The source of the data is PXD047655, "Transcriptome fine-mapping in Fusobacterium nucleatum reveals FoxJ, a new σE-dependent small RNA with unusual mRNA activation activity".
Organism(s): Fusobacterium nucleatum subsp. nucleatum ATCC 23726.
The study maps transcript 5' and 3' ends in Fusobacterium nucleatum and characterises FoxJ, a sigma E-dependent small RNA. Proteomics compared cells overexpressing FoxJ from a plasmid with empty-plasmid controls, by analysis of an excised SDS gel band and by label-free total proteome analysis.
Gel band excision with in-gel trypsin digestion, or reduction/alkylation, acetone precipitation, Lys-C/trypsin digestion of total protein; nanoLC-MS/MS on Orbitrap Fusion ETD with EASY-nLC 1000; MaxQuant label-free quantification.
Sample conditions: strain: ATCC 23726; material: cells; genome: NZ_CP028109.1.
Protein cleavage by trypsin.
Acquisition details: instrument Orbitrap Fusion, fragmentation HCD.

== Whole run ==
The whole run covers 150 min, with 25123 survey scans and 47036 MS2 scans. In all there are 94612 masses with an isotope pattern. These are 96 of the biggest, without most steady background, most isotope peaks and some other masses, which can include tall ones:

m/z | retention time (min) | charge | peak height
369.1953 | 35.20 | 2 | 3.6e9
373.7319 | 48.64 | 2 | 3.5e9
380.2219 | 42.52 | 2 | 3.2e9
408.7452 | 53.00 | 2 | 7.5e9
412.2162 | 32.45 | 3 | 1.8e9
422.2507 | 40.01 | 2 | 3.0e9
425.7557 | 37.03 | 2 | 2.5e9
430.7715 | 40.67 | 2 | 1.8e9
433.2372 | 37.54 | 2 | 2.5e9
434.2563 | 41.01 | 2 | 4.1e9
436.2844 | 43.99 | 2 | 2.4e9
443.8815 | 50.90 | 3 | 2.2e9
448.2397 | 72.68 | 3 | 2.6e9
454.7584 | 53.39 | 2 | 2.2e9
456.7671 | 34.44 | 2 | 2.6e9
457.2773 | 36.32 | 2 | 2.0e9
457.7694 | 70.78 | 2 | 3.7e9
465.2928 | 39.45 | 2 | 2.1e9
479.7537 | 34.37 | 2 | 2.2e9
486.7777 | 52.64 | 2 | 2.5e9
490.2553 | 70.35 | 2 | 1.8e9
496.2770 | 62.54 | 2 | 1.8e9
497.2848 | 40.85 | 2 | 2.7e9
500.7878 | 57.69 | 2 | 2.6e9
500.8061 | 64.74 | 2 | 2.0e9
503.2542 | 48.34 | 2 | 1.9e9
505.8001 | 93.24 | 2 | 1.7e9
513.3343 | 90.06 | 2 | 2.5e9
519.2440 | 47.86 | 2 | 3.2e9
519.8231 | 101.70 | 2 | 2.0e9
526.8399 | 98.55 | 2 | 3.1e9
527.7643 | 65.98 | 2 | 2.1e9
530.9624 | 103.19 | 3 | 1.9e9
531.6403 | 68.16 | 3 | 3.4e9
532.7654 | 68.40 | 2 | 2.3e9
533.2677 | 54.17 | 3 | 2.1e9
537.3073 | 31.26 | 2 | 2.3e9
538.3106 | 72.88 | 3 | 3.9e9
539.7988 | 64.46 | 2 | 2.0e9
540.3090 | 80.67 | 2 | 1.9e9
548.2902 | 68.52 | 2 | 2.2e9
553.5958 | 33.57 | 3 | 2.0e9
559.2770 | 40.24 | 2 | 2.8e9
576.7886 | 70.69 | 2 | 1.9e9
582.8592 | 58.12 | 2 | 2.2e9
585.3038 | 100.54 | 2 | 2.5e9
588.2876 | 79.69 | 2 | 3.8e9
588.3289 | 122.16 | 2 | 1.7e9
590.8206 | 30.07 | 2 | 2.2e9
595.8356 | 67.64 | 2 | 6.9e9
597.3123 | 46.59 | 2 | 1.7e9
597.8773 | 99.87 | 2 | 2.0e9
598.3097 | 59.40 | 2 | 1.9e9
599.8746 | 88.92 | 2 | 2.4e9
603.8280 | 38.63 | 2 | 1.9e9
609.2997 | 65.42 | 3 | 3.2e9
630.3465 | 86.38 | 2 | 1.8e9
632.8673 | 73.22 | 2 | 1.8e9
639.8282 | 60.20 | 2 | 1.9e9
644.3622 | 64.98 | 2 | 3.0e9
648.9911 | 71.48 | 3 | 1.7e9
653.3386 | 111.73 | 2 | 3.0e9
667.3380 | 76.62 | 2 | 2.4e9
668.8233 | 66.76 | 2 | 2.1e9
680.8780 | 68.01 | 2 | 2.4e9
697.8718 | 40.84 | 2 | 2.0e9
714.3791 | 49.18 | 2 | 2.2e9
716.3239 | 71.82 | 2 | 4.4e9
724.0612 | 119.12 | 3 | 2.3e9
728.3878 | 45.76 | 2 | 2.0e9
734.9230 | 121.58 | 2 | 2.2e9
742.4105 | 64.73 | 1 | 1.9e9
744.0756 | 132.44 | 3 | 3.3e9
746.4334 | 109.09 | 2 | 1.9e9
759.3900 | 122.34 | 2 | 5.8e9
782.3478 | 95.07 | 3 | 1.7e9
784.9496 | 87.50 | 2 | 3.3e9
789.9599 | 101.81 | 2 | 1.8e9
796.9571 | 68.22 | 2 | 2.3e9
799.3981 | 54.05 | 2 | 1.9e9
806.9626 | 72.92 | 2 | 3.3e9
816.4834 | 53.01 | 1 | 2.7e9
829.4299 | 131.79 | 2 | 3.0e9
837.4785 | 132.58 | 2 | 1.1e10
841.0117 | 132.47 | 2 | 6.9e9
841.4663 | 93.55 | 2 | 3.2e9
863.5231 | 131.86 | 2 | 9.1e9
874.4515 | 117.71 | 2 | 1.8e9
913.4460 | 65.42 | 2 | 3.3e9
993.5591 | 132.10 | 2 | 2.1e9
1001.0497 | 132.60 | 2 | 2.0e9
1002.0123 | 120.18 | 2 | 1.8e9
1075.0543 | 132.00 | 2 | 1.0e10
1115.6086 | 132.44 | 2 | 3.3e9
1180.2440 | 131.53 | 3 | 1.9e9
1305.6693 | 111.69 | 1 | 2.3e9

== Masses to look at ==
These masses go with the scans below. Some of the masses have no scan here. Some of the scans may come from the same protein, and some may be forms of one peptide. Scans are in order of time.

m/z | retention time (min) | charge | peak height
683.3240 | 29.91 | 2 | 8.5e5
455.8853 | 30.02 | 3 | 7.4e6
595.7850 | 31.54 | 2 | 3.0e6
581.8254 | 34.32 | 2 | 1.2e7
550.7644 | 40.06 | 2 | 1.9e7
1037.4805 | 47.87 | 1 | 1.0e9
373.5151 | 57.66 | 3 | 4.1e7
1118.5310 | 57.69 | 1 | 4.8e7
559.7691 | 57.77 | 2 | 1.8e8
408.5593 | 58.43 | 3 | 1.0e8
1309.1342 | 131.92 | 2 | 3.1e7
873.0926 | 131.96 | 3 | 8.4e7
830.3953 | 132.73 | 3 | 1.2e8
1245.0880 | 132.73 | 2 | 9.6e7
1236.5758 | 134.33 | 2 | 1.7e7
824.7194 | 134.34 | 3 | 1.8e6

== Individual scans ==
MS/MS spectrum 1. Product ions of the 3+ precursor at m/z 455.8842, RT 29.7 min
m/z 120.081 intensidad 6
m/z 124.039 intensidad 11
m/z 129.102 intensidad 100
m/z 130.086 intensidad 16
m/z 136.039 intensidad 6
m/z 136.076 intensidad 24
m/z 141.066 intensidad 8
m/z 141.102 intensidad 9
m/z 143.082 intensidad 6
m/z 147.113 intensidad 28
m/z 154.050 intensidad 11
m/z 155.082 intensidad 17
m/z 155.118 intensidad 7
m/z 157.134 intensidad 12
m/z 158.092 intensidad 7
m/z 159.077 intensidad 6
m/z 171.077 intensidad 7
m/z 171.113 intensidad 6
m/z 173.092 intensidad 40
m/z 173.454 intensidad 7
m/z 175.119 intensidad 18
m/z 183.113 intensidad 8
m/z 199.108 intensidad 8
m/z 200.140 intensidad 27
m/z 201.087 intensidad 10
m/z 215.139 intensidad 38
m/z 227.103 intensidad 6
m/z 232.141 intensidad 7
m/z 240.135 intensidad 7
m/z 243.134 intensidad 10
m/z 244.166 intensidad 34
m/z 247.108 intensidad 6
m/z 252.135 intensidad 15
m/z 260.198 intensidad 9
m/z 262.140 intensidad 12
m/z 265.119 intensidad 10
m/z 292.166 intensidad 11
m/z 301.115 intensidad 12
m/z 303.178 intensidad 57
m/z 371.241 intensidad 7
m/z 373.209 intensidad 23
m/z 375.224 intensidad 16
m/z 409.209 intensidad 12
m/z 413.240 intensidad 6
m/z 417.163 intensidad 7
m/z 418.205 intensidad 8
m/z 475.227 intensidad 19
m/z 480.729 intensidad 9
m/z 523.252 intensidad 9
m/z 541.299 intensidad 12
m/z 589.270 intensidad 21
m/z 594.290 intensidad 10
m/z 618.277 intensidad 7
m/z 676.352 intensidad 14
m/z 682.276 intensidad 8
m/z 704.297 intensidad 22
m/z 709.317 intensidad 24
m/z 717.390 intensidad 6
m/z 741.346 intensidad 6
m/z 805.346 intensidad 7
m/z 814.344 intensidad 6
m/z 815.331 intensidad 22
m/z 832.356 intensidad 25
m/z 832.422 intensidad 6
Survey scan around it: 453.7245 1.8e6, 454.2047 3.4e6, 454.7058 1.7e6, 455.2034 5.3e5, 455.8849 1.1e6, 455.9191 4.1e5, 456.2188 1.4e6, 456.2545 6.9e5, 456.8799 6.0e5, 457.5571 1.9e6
Proposed sequence: LEYKQN(deam)NGDAGR [0.90]; else LEYKQNN(deam)GDAGR [0.05]
The fragments leave the site open.
From: Major outer membrane protein (HMPREF0397_1003, D5RCR8)
Fragment annotation (top candidate): 303.178 y(3) | 215.139 a(2) | 832.356 y(8) | 136.076 immonium Y | 704.297 y(7) | 815.331 y(8)-NH3 | 589.270 y(6) | 475.227 y(5) | 175.119 y(1) | 301.115 GDAG internal | 243.134 b(2) | 480.729 y(9)^2+ | 418.205 y(4) | 158.092 y(1)-NH3 | 232.141 y(2) | 814.344 y(8)-H2O

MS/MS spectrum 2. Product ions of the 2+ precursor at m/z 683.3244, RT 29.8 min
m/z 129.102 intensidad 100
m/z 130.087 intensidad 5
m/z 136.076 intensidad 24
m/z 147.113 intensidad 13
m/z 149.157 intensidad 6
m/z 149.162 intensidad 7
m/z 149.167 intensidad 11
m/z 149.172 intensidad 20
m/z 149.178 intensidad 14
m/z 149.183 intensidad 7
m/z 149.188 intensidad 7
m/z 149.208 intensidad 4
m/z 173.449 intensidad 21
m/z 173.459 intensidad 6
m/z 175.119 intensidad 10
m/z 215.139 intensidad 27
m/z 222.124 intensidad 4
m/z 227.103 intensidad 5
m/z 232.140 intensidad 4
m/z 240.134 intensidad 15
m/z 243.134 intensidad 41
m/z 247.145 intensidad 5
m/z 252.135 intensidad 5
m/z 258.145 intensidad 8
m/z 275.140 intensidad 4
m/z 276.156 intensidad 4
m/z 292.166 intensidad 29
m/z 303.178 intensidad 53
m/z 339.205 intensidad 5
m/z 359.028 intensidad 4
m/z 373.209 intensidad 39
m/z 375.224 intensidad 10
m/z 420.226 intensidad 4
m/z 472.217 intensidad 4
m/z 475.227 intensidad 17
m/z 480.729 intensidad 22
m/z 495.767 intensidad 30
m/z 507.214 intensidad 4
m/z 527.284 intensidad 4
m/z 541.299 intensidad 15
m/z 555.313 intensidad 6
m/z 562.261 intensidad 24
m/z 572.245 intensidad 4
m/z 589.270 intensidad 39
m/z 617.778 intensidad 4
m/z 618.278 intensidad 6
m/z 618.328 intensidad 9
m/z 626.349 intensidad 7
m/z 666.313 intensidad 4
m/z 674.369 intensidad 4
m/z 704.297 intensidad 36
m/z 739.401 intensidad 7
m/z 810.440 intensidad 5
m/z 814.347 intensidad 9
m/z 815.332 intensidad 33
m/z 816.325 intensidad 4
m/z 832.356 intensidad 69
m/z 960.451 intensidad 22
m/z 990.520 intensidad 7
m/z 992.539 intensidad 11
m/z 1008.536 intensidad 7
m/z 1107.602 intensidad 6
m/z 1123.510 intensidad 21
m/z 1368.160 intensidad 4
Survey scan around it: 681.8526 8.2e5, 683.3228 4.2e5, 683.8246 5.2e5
Same neutral mass as scan 1, in a different charge state and at about the same time. The peaks in common include scan 1's y(1), y(2), y(3), y(5), y(6), y(7), y(8) and y(9)^2+.
Proposed sequence: LEYKQN(deam)NGDAGR [0.95]
From: Major outer membrane protein (HMPREF0397_1003, D5RCR8)
Fragment annotation: 832.356 y(8) | 303.178 y(3) | 243.134 b(2) | 589.270 y(6) | 704.297 y(7) | 815.332 y(8)-NH3 | 292.166 YK internal | 215.139 a(2) | 136.076 immonium Y | 562.261 y(10)^2+ | 480.729 y(9)^2+ | 960.451 y(9) | 1123.510 y(10) | 475.227 y(5) | 175.119 y(1) | 814.347 y(8)-H2O | 618.278 y(11)-H2O^2+ iso1 | 617.778 y(11)-H2O^2+ | 232.140 y(2) | 420.226 YKQ internal | 472.217 y(9)-NH3^2+ | 572.245 y(6)-NH3

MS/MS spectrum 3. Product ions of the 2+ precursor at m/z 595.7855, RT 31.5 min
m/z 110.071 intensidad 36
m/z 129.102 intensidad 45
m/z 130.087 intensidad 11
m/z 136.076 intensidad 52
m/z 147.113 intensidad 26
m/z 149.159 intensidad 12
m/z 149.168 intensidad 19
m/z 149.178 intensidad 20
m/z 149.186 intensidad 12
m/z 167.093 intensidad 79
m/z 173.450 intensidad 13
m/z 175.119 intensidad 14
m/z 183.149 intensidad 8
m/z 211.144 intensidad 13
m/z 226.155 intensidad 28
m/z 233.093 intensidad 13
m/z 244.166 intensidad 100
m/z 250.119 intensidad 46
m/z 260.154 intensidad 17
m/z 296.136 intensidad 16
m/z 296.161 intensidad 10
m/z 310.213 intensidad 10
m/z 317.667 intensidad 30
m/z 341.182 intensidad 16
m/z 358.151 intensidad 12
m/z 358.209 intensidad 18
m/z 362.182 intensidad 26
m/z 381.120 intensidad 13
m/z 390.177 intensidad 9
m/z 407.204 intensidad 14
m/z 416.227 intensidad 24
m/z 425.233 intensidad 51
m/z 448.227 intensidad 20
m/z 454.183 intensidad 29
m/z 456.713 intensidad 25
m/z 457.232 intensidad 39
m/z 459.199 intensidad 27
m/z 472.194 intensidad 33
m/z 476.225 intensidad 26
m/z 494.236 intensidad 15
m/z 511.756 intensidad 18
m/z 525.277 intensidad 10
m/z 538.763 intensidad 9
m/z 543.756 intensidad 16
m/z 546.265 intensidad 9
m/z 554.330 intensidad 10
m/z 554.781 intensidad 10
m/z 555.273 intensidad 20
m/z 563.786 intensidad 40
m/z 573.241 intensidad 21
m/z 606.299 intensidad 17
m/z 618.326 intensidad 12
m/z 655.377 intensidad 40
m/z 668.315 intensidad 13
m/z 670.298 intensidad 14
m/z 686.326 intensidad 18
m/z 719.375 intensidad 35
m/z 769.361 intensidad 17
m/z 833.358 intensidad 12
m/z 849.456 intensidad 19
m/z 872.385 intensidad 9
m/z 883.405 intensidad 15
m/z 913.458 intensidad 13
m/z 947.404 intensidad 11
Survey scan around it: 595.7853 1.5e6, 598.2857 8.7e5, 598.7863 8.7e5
Proposed sequence: NYH(cam)TLM(ox)NPK [0.90]
From: Major outer membrane protein (HMPREF0397_1003, D5RCR8)
Fragment annotation: 244.166 y(2) | 136.076 immonium Y | 425.233 y(7)-CH4SO^2+ | 250.119 a(2) | 129.102 y(1)-H2O | 655.377 y(6)-CH4SO | 563.786 parent-CH4SO^2+ | 457.232 y(7)^2+ | 110.071 immonium H | 719.375 y(6) | 472.194 b(3) | 454.183 b(3)-H2O | 226.155 y(2)-H2O | 459.199 YH(cam)T internal | 147.113 y(1) | 573.241 b(4) | 448.227 y(7)-H2O^2+ | 849.456 y(7)-CH4SO | 358.209 y(3) | 686.326 b(5) | 769.361 b(6)-CH4SO | 341.182 y(3)-NH3 | 883.405 b(7)-CH4SO | 913.458 y(7) | 668.315 b(5)-H2O | 618.326 y(5) | 833.358 b(6) | 130.087 y(1)-NH3 | 947.404 b(7) | 554.330 y(5)-CH4SO | 538.763 y(8)^2+

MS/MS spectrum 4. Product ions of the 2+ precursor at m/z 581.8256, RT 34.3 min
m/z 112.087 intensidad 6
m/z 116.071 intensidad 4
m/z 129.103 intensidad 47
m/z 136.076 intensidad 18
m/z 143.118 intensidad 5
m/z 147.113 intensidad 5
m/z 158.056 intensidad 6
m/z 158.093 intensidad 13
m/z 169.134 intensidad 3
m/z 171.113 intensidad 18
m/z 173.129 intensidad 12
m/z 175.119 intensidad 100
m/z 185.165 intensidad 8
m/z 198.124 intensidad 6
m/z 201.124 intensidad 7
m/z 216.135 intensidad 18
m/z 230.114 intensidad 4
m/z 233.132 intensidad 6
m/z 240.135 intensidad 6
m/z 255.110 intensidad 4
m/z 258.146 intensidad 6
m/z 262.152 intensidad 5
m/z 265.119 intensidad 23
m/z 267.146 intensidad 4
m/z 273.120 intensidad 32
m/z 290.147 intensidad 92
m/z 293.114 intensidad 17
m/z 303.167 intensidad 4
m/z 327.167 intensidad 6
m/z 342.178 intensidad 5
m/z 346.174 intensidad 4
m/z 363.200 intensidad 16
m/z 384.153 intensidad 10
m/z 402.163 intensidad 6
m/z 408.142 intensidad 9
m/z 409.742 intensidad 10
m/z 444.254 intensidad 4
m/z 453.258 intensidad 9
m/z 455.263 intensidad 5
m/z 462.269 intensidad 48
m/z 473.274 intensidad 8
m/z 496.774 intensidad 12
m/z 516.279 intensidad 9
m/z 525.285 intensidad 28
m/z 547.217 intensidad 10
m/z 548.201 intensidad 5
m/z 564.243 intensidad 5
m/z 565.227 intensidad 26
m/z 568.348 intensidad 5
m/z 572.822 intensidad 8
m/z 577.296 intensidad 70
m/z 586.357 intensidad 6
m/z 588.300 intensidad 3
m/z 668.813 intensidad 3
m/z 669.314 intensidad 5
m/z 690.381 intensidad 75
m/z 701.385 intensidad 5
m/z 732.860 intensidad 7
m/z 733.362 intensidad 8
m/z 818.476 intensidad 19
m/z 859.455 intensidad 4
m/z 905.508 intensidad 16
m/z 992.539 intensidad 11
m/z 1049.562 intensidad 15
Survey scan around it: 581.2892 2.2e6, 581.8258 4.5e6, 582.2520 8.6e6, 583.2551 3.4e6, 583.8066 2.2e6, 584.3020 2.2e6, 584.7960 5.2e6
Proposed sequence: LGSSKIDVTSR [0.99]
From: Major outer membrane protein (HMPREF0397_1003, D5RCR8)
Fragment annotation: 175.119 y(1) | 690.381 y(6) | 577.296 y(5) | 462.269 y(4) | 525.285 y(10)^2+ | 818.476 y(7) | 216.135 SK internal | 171.113 b(2) | 363.200 y(3) | 905.508 y(8) | 1049.562 y(10) | 158.093 y(1)-NH3 | 173.129 VT-CO internal | 496.774 y(9)^2+ | 992.539 y(9) | 409.742 y(7)^2+ | 516.279 y(10)-H2O^2+ | 453.258 y(8)^2+ | 473.274 b(5) | 572.822 parent-H2O^2+ | 201.124 VT internal | 112.087 immonium R-NH3 | 586.357 b(6) | 198.124 SK-H2O internal | 240.135 b(3)-H2O | 258.146 b(3) | 327.167 b(4)-H2O | 262.152 y(2) | 143.118 a(2) | 568.348 b(6)-H2O | 455.263 b(5)-H2O | 701.385 b(7) | 444.254 y(4)-H2O | 303.167 SSK internal | 346.174 y(3)-NH3

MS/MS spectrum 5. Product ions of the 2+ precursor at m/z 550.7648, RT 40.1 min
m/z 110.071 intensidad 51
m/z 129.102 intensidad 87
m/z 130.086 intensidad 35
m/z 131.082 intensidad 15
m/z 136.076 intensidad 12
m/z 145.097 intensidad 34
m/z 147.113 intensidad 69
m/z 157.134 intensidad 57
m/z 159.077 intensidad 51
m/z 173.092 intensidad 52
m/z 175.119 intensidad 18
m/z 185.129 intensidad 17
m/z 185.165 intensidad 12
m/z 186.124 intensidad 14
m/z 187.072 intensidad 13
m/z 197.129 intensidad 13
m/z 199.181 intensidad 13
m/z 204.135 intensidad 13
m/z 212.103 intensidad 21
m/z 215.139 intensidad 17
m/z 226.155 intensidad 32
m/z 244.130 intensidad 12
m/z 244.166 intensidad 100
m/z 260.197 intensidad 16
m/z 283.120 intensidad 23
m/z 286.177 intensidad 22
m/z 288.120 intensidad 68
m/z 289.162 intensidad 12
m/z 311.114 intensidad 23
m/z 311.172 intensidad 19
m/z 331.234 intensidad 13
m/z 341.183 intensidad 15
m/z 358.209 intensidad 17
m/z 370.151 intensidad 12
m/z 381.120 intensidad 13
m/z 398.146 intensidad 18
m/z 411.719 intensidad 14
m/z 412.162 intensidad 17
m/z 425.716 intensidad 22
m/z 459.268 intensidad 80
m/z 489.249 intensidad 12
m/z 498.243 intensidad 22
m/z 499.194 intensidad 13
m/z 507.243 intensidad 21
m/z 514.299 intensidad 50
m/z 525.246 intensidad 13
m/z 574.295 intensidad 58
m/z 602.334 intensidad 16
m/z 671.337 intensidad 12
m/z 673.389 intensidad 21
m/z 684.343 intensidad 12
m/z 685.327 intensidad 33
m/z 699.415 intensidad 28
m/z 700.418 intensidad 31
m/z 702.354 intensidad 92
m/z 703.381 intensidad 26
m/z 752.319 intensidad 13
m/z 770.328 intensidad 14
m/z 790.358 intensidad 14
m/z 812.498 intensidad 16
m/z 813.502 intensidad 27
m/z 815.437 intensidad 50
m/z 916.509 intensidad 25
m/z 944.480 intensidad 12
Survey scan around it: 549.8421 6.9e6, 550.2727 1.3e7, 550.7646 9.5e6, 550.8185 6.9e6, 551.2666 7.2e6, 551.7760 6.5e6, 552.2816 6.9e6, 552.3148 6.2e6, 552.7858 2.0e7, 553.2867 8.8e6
Relative to scan 3, this peptide measures about 90.04 Da lighter. Shared peaks include scan 3's y(1), y(2) and y(3).
Proposed sequence: N(-nh3)YHTLMNPK [0.70]; else something unlisted [0.30]
From: Major outer membrane protein (HMPREF0397_1003, D5RCR8), if the peptide is right
Fragment annotation: 244.166 y(2) | 129.102 y(1)-H2O | 147.113 y(1) | 110.071 immonium H | 130.086 y(1)-NH3 | 226.155 y(2)-H2O | 703.381 y(6) | 398.146 b(3) | 358.209 y(3) | 602.334 y(5) | 341.183 y(3)-NH3 | 411.719 y(7)-H2O^2+ | 499.194 b(4) | 381.120 b(3)-NH3 | 489.249 y(4) | 370.151 a(3) | 136.076 immonium Y

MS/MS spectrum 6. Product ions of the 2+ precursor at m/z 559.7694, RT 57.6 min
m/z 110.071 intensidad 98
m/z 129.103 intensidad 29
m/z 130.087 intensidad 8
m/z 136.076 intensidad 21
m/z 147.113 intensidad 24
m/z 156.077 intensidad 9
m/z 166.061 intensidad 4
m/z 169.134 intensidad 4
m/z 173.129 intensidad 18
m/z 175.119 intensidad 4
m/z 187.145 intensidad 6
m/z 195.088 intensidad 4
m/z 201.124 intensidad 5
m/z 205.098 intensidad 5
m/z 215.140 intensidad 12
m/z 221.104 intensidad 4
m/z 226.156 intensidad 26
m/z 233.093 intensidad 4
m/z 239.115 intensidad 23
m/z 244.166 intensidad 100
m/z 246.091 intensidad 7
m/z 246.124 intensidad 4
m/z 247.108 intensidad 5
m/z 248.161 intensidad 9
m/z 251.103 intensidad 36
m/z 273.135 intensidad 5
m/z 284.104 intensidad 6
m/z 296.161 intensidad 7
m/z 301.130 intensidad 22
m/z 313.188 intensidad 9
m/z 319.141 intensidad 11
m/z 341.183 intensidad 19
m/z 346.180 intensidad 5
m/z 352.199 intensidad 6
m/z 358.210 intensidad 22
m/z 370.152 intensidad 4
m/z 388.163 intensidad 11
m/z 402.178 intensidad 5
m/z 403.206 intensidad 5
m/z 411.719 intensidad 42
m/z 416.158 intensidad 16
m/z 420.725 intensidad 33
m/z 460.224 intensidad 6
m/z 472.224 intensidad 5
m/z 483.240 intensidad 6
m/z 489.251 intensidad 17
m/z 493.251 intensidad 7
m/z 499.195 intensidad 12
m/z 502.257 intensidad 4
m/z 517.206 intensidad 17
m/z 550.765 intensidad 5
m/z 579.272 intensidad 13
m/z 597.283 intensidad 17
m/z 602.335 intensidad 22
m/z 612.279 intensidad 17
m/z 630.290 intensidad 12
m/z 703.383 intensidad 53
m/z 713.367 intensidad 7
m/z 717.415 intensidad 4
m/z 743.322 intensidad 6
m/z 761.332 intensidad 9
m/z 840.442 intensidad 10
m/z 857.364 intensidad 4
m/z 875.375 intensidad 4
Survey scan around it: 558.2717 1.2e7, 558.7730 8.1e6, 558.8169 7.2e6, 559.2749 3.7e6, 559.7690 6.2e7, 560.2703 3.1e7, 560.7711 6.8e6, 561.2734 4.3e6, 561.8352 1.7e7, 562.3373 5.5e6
Relative to scan 3, the neutral mass is about 72.03 Da lighter. Shared peaks include that scan's y(1), y(2) and y(3). Moved by the same mass: scan 3's b(6) to 761.332, b(7) to 875.375.
Proposed sequence: N(deam)YHTLMNPK [0.99]
From: Major outer membrane protein (HMPREF0397_1003, D5RCR8)
Fragment annotation: 244.166 y(2) | 110.071 immonium H | 703.383 y(6) | 411.719 y(7)-H2O^2+ | 251.103 a(2) | 420.725 y(7)^2+ | 129.103 y(1)-H2O | 226.156 y(2)-H2O | 147.113 y(1) | 239.115 HT internal | 301.130 YH internal | 602.335 y(5) | 358.210 y(3) | 136.076 immonium Y | 341.183 y(3)-NH3 | 489.251 y(4) | 612.279 b(5)-H2O | 517.206 b(4) | 416.158 b(3) | 630.290 b(5) | 499.195 b(4)-H2O | 215.140 TL internal | 388.163 a(3) | 840.442 y(7) | 761.332 b(6) | 130.087 y(1)-NH3 | 246.091 MN internal | 493.251 y(8)-H2O^2+ | 483.240 HTLM internal | 743.322 b(6)-H2O | 460.224 TLMN internal | 187.145 TL-CO internal | 352.199 y(6)^2+ | 472.224 y(4)-NH3 | 273.135 YH-CO internal | 402.178 YHT internal | 550.765 parent-H2O^2+ | 346.180 TLM internal | 875.375 b(7) | 857.364 b(7)-H2O | 502.257 y(8)^2+ | 221.104 HT-H2O internal

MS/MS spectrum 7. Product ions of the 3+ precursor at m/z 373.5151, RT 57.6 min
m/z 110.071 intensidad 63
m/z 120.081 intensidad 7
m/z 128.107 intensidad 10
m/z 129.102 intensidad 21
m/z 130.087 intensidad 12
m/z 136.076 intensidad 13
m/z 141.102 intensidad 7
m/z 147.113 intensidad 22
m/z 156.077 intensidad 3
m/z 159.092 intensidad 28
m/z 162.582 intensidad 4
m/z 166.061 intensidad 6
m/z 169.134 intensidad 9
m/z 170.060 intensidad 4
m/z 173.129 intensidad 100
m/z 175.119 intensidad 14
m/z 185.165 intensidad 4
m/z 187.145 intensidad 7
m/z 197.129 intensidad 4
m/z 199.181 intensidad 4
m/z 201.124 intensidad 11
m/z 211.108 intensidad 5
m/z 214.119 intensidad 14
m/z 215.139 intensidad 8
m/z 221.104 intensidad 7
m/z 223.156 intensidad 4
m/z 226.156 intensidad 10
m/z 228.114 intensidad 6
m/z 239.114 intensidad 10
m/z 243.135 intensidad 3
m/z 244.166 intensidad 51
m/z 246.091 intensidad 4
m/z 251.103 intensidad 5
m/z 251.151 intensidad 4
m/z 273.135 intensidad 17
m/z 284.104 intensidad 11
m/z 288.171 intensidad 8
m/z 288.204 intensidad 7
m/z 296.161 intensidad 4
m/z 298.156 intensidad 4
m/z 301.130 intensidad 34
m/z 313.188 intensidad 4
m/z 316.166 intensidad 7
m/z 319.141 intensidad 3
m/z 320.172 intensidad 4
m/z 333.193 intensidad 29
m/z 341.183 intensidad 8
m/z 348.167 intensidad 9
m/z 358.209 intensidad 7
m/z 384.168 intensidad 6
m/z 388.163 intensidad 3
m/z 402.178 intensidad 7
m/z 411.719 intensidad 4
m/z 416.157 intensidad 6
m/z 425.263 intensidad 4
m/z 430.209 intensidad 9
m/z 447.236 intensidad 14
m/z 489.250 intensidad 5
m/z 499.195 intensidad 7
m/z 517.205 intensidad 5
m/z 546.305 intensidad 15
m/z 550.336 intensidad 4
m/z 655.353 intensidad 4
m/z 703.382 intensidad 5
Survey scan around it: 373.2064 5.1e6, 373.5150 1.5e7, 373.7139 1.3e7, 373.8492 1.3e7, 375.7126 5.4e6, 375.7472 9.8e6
The same neutral mass as scan 6, at another charge and at about the same time. The peaks in common include scan 6's b(3), b(4), y(1), y(2), y(3), y(4) and y(6).
Proposed sequence: N(deam)YHTLMNPK [0.95]
From: Major outer membrane protein (HMPREF0397_1003, D5RCR8)
Fragment annotation: 110.071 immonium H | 244.166 y(2) | 147.113 y(1) | 129.102 y(1)-H2O | 136.076 immonium Y | 130.087 y(1)-NH3 | 226.156 y(2)-H2O | 341.183 y(3)-NH3 | 402.178 YHT internal | 358.209 y(3) | 499.195 b(4)-H2O | 384.168 YHT-H2O internal | 416.157 b(3) | 251.103 a(2) | 517.205 b(4) | 489.250 y(4) | 703.382 y(6) | 411.719 y(7)-H2O^2+ | 388.163 a(3)

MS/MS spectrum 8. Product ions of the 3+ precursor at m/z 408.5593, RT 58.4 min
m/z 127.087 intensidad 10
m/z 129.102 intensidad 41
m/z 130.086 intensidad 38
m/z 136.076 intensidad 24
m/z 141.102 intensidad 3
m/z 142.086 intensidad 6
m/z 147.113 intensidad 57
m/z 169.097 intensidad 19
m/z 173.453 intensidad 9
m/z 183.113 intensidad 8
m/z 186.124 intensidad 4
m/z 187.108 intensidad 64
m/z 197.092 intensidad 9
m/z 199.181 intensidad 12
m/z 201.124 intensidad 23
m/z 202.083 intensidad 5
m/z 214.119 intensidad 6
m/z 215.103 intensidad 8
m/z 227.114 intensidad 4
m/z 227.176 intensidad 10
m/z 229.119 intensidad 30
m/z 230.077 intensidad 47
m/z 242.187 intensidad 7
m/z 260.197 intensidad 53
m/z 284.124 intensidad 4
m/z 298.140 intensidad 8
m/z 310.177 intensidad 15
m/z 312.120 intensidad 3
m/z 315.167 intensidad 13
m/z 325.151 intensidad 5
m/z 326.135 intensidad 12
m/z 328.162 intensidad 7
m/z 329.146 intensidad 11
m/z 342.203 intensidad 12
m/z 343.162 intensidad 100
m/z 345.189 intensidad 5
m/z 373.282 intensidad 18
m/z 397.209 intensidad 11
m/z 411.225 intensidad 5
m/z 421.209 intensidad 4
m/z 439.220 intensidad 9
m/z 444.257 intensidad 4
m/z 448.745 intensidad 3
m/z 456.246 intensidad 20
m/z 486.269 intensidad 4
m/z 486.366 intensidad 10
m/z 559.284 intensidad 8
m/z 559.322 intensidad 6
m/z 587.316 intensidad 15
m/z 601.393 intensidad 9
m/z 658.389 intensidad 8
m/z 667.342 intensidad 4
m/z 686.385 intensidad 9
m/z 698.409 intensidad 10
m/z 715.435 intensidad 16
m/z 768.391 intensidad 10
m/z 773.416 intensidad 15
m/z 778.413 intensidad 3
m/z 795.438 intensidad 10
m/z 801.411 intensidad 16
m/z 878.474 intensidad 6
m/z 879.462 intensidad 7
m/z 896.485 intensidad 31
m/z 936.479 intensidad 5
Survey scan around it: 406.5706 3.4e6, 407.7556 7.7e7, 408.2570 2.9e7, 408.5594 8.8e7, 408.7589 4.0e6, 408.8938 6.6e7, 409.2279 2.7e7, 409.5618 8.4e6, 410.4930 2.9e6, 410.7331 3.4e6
Proposed sequence: IDVTSRLEYK [0.99]
From: Major outer membrane protein (HMPREF0397_1003, D5RCR8)
Fragment annotation: 147.113 y(1) | 129.102 y(1)-H2O | 130.086 y(1)-NH3 | 896.485 y(7) | 229.119 b(2) | 136.076 immonium Y | 201.124 a(2) | 310.177 y(2) | 795.438 y(6) | 439.220 y(3) | 879.462 y(7)-NH3 | 878.474 y(7)-H2O | 345.189 TSR internal | 411.225 b(4)-H2O | 421.209 y(3)-H2O | 486.269 SRLE internal | 444.257 VTSR internal | 448.745 y(7)^2+ | 778.413 y(6)-NH3

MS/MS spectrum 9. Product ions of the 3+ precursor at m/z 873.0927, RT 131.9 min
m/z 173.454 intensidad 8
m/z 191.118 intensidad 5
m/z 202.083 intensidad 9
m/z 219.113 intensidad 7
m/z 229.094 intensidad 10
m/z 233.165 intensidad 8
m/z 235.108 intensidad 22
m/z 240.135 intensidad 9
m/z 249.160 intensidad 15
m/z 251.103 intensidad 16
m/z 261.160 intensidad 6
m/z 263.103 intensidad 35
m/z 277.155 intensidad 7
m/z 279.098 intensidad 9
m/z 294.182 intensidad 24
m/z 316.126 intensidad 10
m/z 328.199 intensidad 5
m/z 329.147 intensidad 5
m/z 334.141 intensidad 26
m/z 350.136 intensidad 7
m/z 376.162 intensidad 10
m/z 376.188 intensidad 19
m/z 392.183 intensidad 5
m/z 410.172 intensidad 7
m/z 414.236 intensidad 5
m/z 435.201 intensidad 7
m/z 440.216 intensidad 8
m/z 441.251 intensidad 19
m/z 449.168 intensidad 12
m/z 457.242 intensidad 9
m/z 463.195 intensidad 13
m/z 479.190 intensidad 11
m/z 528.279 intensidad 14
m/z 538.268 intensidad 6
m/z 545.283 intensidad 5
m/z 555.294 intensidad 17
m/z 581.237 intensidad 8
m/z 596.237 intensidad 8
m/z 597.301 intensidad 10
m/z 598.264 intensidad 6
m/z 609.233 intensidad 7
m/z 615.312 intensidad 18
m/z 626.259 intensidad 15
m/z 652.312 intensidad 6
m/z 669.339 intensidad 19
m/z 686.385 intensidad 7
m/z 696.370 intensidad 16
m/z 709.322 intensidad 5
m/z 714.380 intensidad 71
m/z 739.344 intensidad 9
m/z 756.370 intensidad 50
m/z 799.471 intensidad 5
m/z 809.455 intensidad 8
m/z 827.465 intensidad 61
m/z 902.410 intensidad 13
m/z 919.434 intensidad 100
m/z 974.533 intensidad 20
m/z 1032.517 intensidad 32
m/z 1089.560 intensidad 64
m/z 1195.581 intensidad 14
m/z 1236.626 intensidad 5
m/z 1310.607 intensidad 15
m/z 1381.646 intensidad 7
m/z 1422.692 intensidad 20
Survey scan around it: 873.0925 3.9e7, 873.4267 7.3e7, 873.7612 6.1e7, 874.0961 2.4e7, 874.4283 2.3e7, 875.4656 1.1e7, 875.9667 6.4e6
Proposed sequence: KQAEASVLFDFADYIYSNNFFK [0.99]
From: Major outer membrane protein (HMPREF0397_1003, D5RCR8)
Fragment annotation: 919.434 y(7) | 714.380 b(7) | 1089.560 b(10) | 827.465 b(8) | 756.370 y(6) | 263.103 FD internal | 1032.517 y(8) | 334.141 DFA internal | 294.182 y(2) | 235.108 FD-CO internal | 1422.692 b(13) | 974.533 b(9) | 669.339 y(5) | 376.188 LFD internal | 441.251 y(3) | 615.312 b(6) | 555.294 y(4) | 696.370 b(7)-H2O | 251.103 YS internal | 1310.607 y(10) | 528.279 b(5) | 1195.581 y(9) | 463.195 SNNF internal | 902.410 y(7)-NH3 | 449.168 DFAD internal | 479.190 YSNN internal | 316.126 SNN internal | 597.301 b(6)-H2O | 229.094 NN internal | 376.162 NNF internal | 240.135 b(2)-NH3 | 739.344 y(6)-NH3 | 279.098 DY internal | 457.242 b(4) | 202.083 SN internal | 809.455 b(8)-H2O | 233.165 LF-CO internal | 440.216 b(4)-NH3 | 686.385 a(7) | 277.155 y(2)-NH3 | 219.113 FA internal | 1381.646 y(11) | 410.172 FDF internal | 350.136 ADY internal | 652.312 y(5)-NH3 | 261.160 LF internal | 538.268 y(4)-NH3 | 392.183 DYI internal | 328.199 b(3) | 191.118 FA-CO internal | 545.283 b(10)^2+ | 329.147 QAE internal | 1236.626 b(11) | 799.471 a(8) | 414.236 b(8)^2+

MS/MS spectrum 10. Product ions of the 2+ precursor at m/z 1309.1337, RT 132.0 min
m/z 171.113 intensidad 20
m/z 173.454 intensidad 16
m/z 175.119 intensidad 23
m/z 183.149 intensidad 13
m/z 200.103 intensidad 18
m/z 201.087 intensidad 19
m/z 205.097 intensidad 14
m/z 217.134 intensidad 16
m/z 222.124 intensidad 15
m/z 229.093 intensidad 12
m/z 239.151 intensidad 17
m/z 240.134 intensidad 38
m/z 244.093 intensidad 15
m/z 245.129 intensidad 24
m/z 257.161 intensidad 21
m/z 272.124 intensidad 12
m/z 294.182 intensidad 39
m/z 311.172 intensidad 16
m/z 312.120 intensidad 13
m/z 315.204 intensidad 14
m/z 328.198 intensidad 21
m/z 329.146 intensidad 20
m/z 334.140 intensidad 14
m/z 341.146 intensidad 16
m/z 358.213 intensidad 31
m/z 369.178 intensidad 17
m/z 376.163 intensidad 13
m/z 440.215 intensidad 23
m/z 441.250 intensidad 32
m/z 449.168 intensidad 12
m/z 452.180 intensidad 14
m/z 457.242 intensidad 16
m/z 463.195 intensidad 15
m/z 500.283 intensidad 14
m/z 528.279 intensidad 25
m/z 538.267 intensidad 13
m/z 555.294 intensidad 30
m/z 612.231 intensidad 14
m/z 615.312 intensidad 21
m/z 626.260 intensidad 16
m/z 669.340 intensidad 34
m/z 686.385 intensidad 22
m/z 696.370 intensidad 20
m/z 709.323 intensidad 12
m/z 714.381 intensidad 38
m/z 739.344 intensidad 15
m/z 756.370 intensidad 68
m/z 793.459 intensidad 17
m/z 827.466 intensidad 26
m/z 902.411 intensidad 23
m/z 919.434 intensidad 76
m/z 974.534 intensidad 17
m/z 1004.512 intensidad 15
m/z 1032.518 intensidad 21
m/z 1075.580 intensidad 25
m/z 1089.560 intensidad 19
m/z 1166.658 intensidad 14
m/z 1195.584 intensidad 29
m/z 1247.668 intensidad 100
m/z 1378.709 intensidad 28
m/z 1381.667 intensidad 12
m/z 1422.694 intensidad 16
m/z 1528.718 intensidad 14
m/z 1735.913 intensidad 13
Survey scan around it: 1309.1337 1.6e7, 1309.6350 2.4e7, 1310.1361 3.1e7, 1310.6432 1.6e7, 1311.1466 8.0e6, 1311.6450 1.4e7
The same neutral mass as scan 9, at another charge and at about the same time. Shared peaks include that scan's y(2), y(3), y(4), y(5), y(6), y(7), y(8) and y(9).
Proposed sequence: KQAEASVLFDFADYIYSNNFFK [0.99]
From: Major outer membrane protein (HMPREF0397_1003, D5RCR8)
Fragment annotation: 919.434 y(7) | 756.370 y(6) | 294.182 y(2) | 240.134 b(2)-NH3 | 714.381 b(7) | 669.340 y(5) | 441.250 y(3) | 555.294 y(4) | 1195.584 y(9) | 827.466 b(8) | 528.279 b(5) | 440.215 b(4)-NH3 | 902.411 y(7)-NH3 | 686.385 a(7) | 257.161 b(2) | 1032.518 y(8) | 328.198 b(3) | 615.312 b(6) | 329.146 QAE internal | 696.370 b(7)-H2O | 1089.560 b(10) | 201.087 AE internal | 200.103 QA internal | 239.151 b(2)-H2O | 974.534 b(9) | 1422.694 b(13) | 457.242 b(4) | 311.172 b(3)-NH3 | 463.195 SNNF internal | 739.344 y(6)-NH3 | 334.140 DFA internal | 1528.718 y(12) | 500.283 a(5) | 538.267 y(4)-NH3 | 376.163 NNF internal | 229.093 NN internal | 272.124 AEA internal | 449.168 DFAD internal

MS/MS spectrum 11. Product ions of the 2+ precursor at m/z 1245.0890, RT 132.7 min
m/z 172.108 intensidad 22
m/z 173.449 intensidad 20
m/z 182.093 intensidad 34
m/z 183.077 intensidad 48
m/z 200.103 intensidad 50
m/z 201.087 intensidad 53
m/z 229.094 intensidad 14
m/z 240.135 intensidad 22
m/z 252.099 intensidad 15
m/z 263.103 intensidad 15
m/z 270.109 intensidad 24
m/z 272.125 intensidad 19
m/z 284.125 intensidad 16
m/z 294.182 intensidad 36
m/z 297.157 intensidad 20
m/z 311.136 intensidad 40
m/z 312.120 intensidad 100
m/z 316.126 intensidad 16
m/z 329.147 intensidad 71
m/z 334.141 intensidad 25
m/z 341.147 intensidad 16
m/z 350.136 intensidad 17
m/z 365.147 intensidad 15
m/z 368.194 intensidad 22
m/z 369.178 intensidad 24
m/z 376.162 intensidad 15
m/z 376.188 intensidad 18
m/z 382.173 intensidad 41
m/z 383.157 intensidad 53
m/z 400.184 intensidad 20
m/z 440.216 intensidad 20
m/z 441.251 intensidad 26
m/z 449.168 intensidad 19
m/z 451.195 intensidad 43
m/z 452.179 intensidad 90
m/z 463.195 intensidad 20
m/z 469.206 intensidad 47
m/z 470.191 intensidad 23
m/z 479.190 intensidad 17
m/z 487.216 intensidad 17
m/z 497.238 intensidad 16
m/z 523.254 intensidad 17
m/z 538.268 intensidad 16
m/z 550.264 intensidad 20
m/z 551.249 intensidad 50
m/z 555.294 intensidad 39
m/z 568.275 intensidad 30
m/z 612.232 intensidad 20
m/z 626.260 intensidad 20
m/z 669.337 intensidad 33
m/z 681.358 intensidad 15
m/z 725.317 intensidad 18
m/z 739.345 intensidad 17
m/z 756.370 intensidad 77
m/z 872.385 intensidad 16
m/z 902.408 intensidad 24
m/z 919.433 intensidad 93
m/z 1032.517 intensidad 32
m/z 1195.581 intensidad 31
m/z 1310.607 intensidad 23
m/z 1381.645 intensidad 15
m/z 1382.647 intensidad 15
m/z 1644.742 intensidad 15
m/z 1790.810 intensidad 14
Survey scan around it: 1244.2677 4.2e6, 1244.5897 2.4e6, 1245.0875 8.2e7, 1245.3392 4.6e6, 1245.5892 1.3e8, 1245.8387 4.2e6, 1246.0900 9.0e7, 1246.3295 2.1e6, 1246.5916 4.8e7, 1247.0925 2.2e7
Against scan 10, this peptide measures about 128.09 Da lighter. The peaks in common include scan 10's y(2), y(3), y(4), y(5), y(6), y(7), y(8) and y(9). Shifted by that mass: that scan's b(3) to 200.103 (b(2) here), b(4) to 329.147 (b(3) here), b(5) to 400.184 (b(4) here), b(6) to 487.216 (b(5) here).
Proposed sequence: QAEASVLFDFADYIYSNNFFK [0.99]
From: Major outer membrane protein (HMPREF0397_1003, D5RCR8)
Fragment annotation: 312.120 b(3)-NH3 | 919.433 y(7) | 756.370 y(6) | 329.147 b(3) | 201.087 AE internal | 383.157 b(4)-NH3 | 200.103 b(2) | 183.077 b(2)-NH3 | 469.206 b(5)-H2O | 382.173 b(4)-H2O | 311.136 b(3)-H2O | 555.294 y(4) | 294.182 y(2) | 182.093 b(2)-H2O | 669.337 y(5) | 1032.517 y(8) | 1195.581 y(9) | 568.275 b(6)-H2O | 441.251 y(3) | 334.141 DFA internal | 902.408 y(7)-NH3 | 1310.607 y(10) | 470.191 b(5)-NH3 | 172.108 a(2) | 400.184 b(4) | 440.216 YIY internal | 463.195 SNNF internal | 449.168 DFAD internal | 272.125 AEA internal | 376.188 LFD internal | 350.136 ADY internal | 523.254 LFDF internal | 479.190 YSNN internal | 739.345 y(6)-NH3 | 487.216 b(5) | 316.126 SNN internal | 538.268 y(4)-NH3 | 681.358 b(7)-H2O | 263.103 FD internal | 376.162 NNF internal | 1382.647 y(11) iso1 | 365.147 YSN internal | 1381.645 y(11) | 1790.810 y(14) | 229.094 NN internal

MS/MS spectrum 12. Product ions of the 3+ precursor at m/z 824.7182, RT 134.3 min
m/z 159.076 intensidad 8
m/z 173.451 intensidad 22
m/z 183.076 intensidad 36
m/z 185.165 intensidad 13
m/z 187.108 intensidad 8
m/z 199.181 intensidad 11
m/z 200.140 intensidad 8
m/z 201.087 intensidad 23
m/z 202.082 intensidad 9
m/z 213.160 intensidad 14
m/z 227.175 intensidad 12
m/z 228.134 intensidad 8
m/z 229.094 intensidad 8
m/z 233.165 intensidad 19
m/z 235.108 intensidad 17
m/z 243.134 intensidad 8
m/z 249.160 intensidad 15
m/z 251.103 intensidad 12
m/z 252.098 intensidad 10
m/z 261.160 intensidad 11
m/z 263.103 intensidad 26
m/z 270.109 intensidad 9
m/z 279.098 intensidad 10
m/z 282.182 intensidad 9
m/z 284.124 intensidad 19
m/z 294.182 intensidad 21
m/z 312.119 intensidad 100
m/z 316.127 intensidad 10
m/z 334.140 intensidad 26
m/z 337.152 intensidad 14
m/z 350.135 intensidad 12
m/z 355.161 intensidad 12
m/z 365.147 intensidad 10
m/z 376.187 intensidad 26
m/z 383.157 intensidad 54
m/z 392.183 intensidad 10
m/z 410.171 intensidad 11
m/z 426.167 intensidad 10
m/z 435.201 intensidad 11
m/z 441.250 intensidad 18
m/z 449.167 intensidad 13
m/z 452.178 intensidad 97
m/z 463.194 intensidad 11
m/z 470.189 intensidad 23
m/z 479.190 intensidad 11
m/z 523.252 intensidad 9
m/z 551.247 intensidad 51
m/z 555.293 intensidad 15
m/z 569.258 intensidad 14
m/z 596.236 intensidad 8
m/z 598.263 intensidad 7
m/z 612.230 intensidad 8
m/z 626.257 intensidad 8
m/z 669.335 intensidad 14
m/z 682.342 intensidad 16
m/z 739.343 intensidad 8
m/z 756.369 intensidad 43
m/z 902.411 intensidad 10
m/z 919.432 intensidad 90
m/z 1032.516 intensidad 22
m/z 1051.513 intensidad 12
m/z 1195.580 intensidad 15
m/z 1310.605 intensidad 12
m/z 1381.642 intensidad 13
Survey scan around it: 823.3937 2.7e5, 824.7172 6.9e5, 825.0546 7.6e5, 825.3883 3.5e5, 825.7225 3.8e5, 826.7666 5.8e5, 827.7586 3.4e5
Relative to scan 11, this peptide measures about 17.03 Da lighter. The peaks in common include scan 11's y(4), y(5), y(6), y(7), y(8), y(9), y(10) and y(11). Moved by the same mass: that scan's b(2) to 183.076, b(3) to 312.119, b(4) to 383.157, b(5) to 470.189.
Proposed sequence: (pyro)-QAEASVLFDFADYIYSNNFFK [0.99]
From: Major outer membrane protein (HMPREF0397_1003, D5RCR8)
Fragment annotation: 312.119 b(3) | 452.178 b(5)-H2O | 919.432 y(7) | 383.157 b(4) | 551.247 b(6)-H2O | 756.369 y(6) | 183.076 b(2) | 334.140 DFA internal | 263.103 FD internal | 376.187 LFD internal | 470.189 b(5) | 201.087 AE internal | 1032.516 y(8) | 294.182 y(2) | 233.165 LF-CO internal | 284.124 a(3) | 441.250 y(3) | 235.108 FD-CO internal | 682.342 b(7) | 555.293 y(4) | 1195.580 y(9) | 213.160 VL internal | 569.258 b(6) | 669.335 y(5) | 449.167 DFAD internal | 1381.642 y(11) | 185.165 VL-CO internal | 350.135 ADY internal | 355.161 a(4) | 251.103 YS internal | 1310.605 y(10) | 410.171 FDF internal | 463.194 SNNF internal | 479.190 YSNN internal | 261.160 LF internal | 316.127 SNN internal | 902.411 y(7)-NH3 | 392.183 DYI internal | 365.147 b(4)-H2O | 279.098 DY internal | 202.082 SN internal | 523.252 LFDF internal | 739.343 y(6)-NH3 | 229.094 NN internal | 159.076 AS internal | 187.108 SV internal

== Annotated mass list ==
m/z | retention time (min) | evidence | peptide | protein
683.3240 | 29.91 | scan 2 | LEYKQN(deam)NGDAGR | Major outer membrane protein (D5RCR8)
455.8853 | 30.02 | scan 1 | LEYKQN(deam)NGDAGR (site uncertain) | Major outer membrane protein (D5RCR8)
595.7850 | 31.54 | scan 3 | NYH(cam)TLM(ox)NPK | Major outer membrane protein (D5RCR8)
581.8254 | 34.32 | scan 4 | LGSSKIDVTSR | Major outer membrane protein (D5RCR8)
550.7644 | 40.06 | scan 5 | N(-nh3)YHTLMNPK (uncertain) | Major outer membrane protein (D5RCR8), if the peptide is right
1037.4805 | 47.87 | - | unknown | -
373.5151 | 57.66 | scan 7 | N(deam)YHTLMNPK | Major outer membrane protein (D5RCR8)
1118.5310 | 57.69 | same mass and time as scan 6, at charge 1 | N(deam)YHTLMNPK | Major outer membrane protein (D5RCR8)
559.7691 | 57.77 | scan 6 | N(deam)YHTLMNPK | Major outer membrane protein (D5RCR8)
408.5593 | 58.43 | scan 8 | IDVTSRLEYK | Major outer membrane protein (D5RCR8)
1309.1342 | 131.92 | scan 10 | KQAEASVLFDFADYIYSNNFFK | Major outer membrane protein (D5RCR8)
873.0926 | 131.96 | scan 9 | KQAEASVLFDFADYIYSNNFFK | Major outer membrane protein (D5RCR8)
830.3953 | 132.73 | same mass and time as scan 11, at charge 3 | QAEASVLFDFADYIYSNNFFK | Major outer membrane protein (D5RCR8)
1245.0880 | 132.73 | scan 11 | QAEASVLFDFADYIYSNNFFK | Major outer membrane protein (D5RCR8)
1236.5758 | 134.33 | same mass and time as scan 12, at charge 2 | (pyro)-QAEASVLFDFADYIYSNNFFK | Major outer membrane protein (D5RCR8)
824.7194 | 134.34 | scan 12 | (pyro)-QAEASVLFDFADYIYSNNFFK | Major outer membrane protein (D5RCR8)

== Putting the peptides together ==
- Scans 1, 2, 3, 4, 6, 7, 8, 9, 10, 11 and 12: 6 peptides of Major outer membrane protein (HMPREF0397_1003, D5RCR8). These scans cover residues 114-122 and 142-186 of its 368 residues. Scan 5 may belong here too.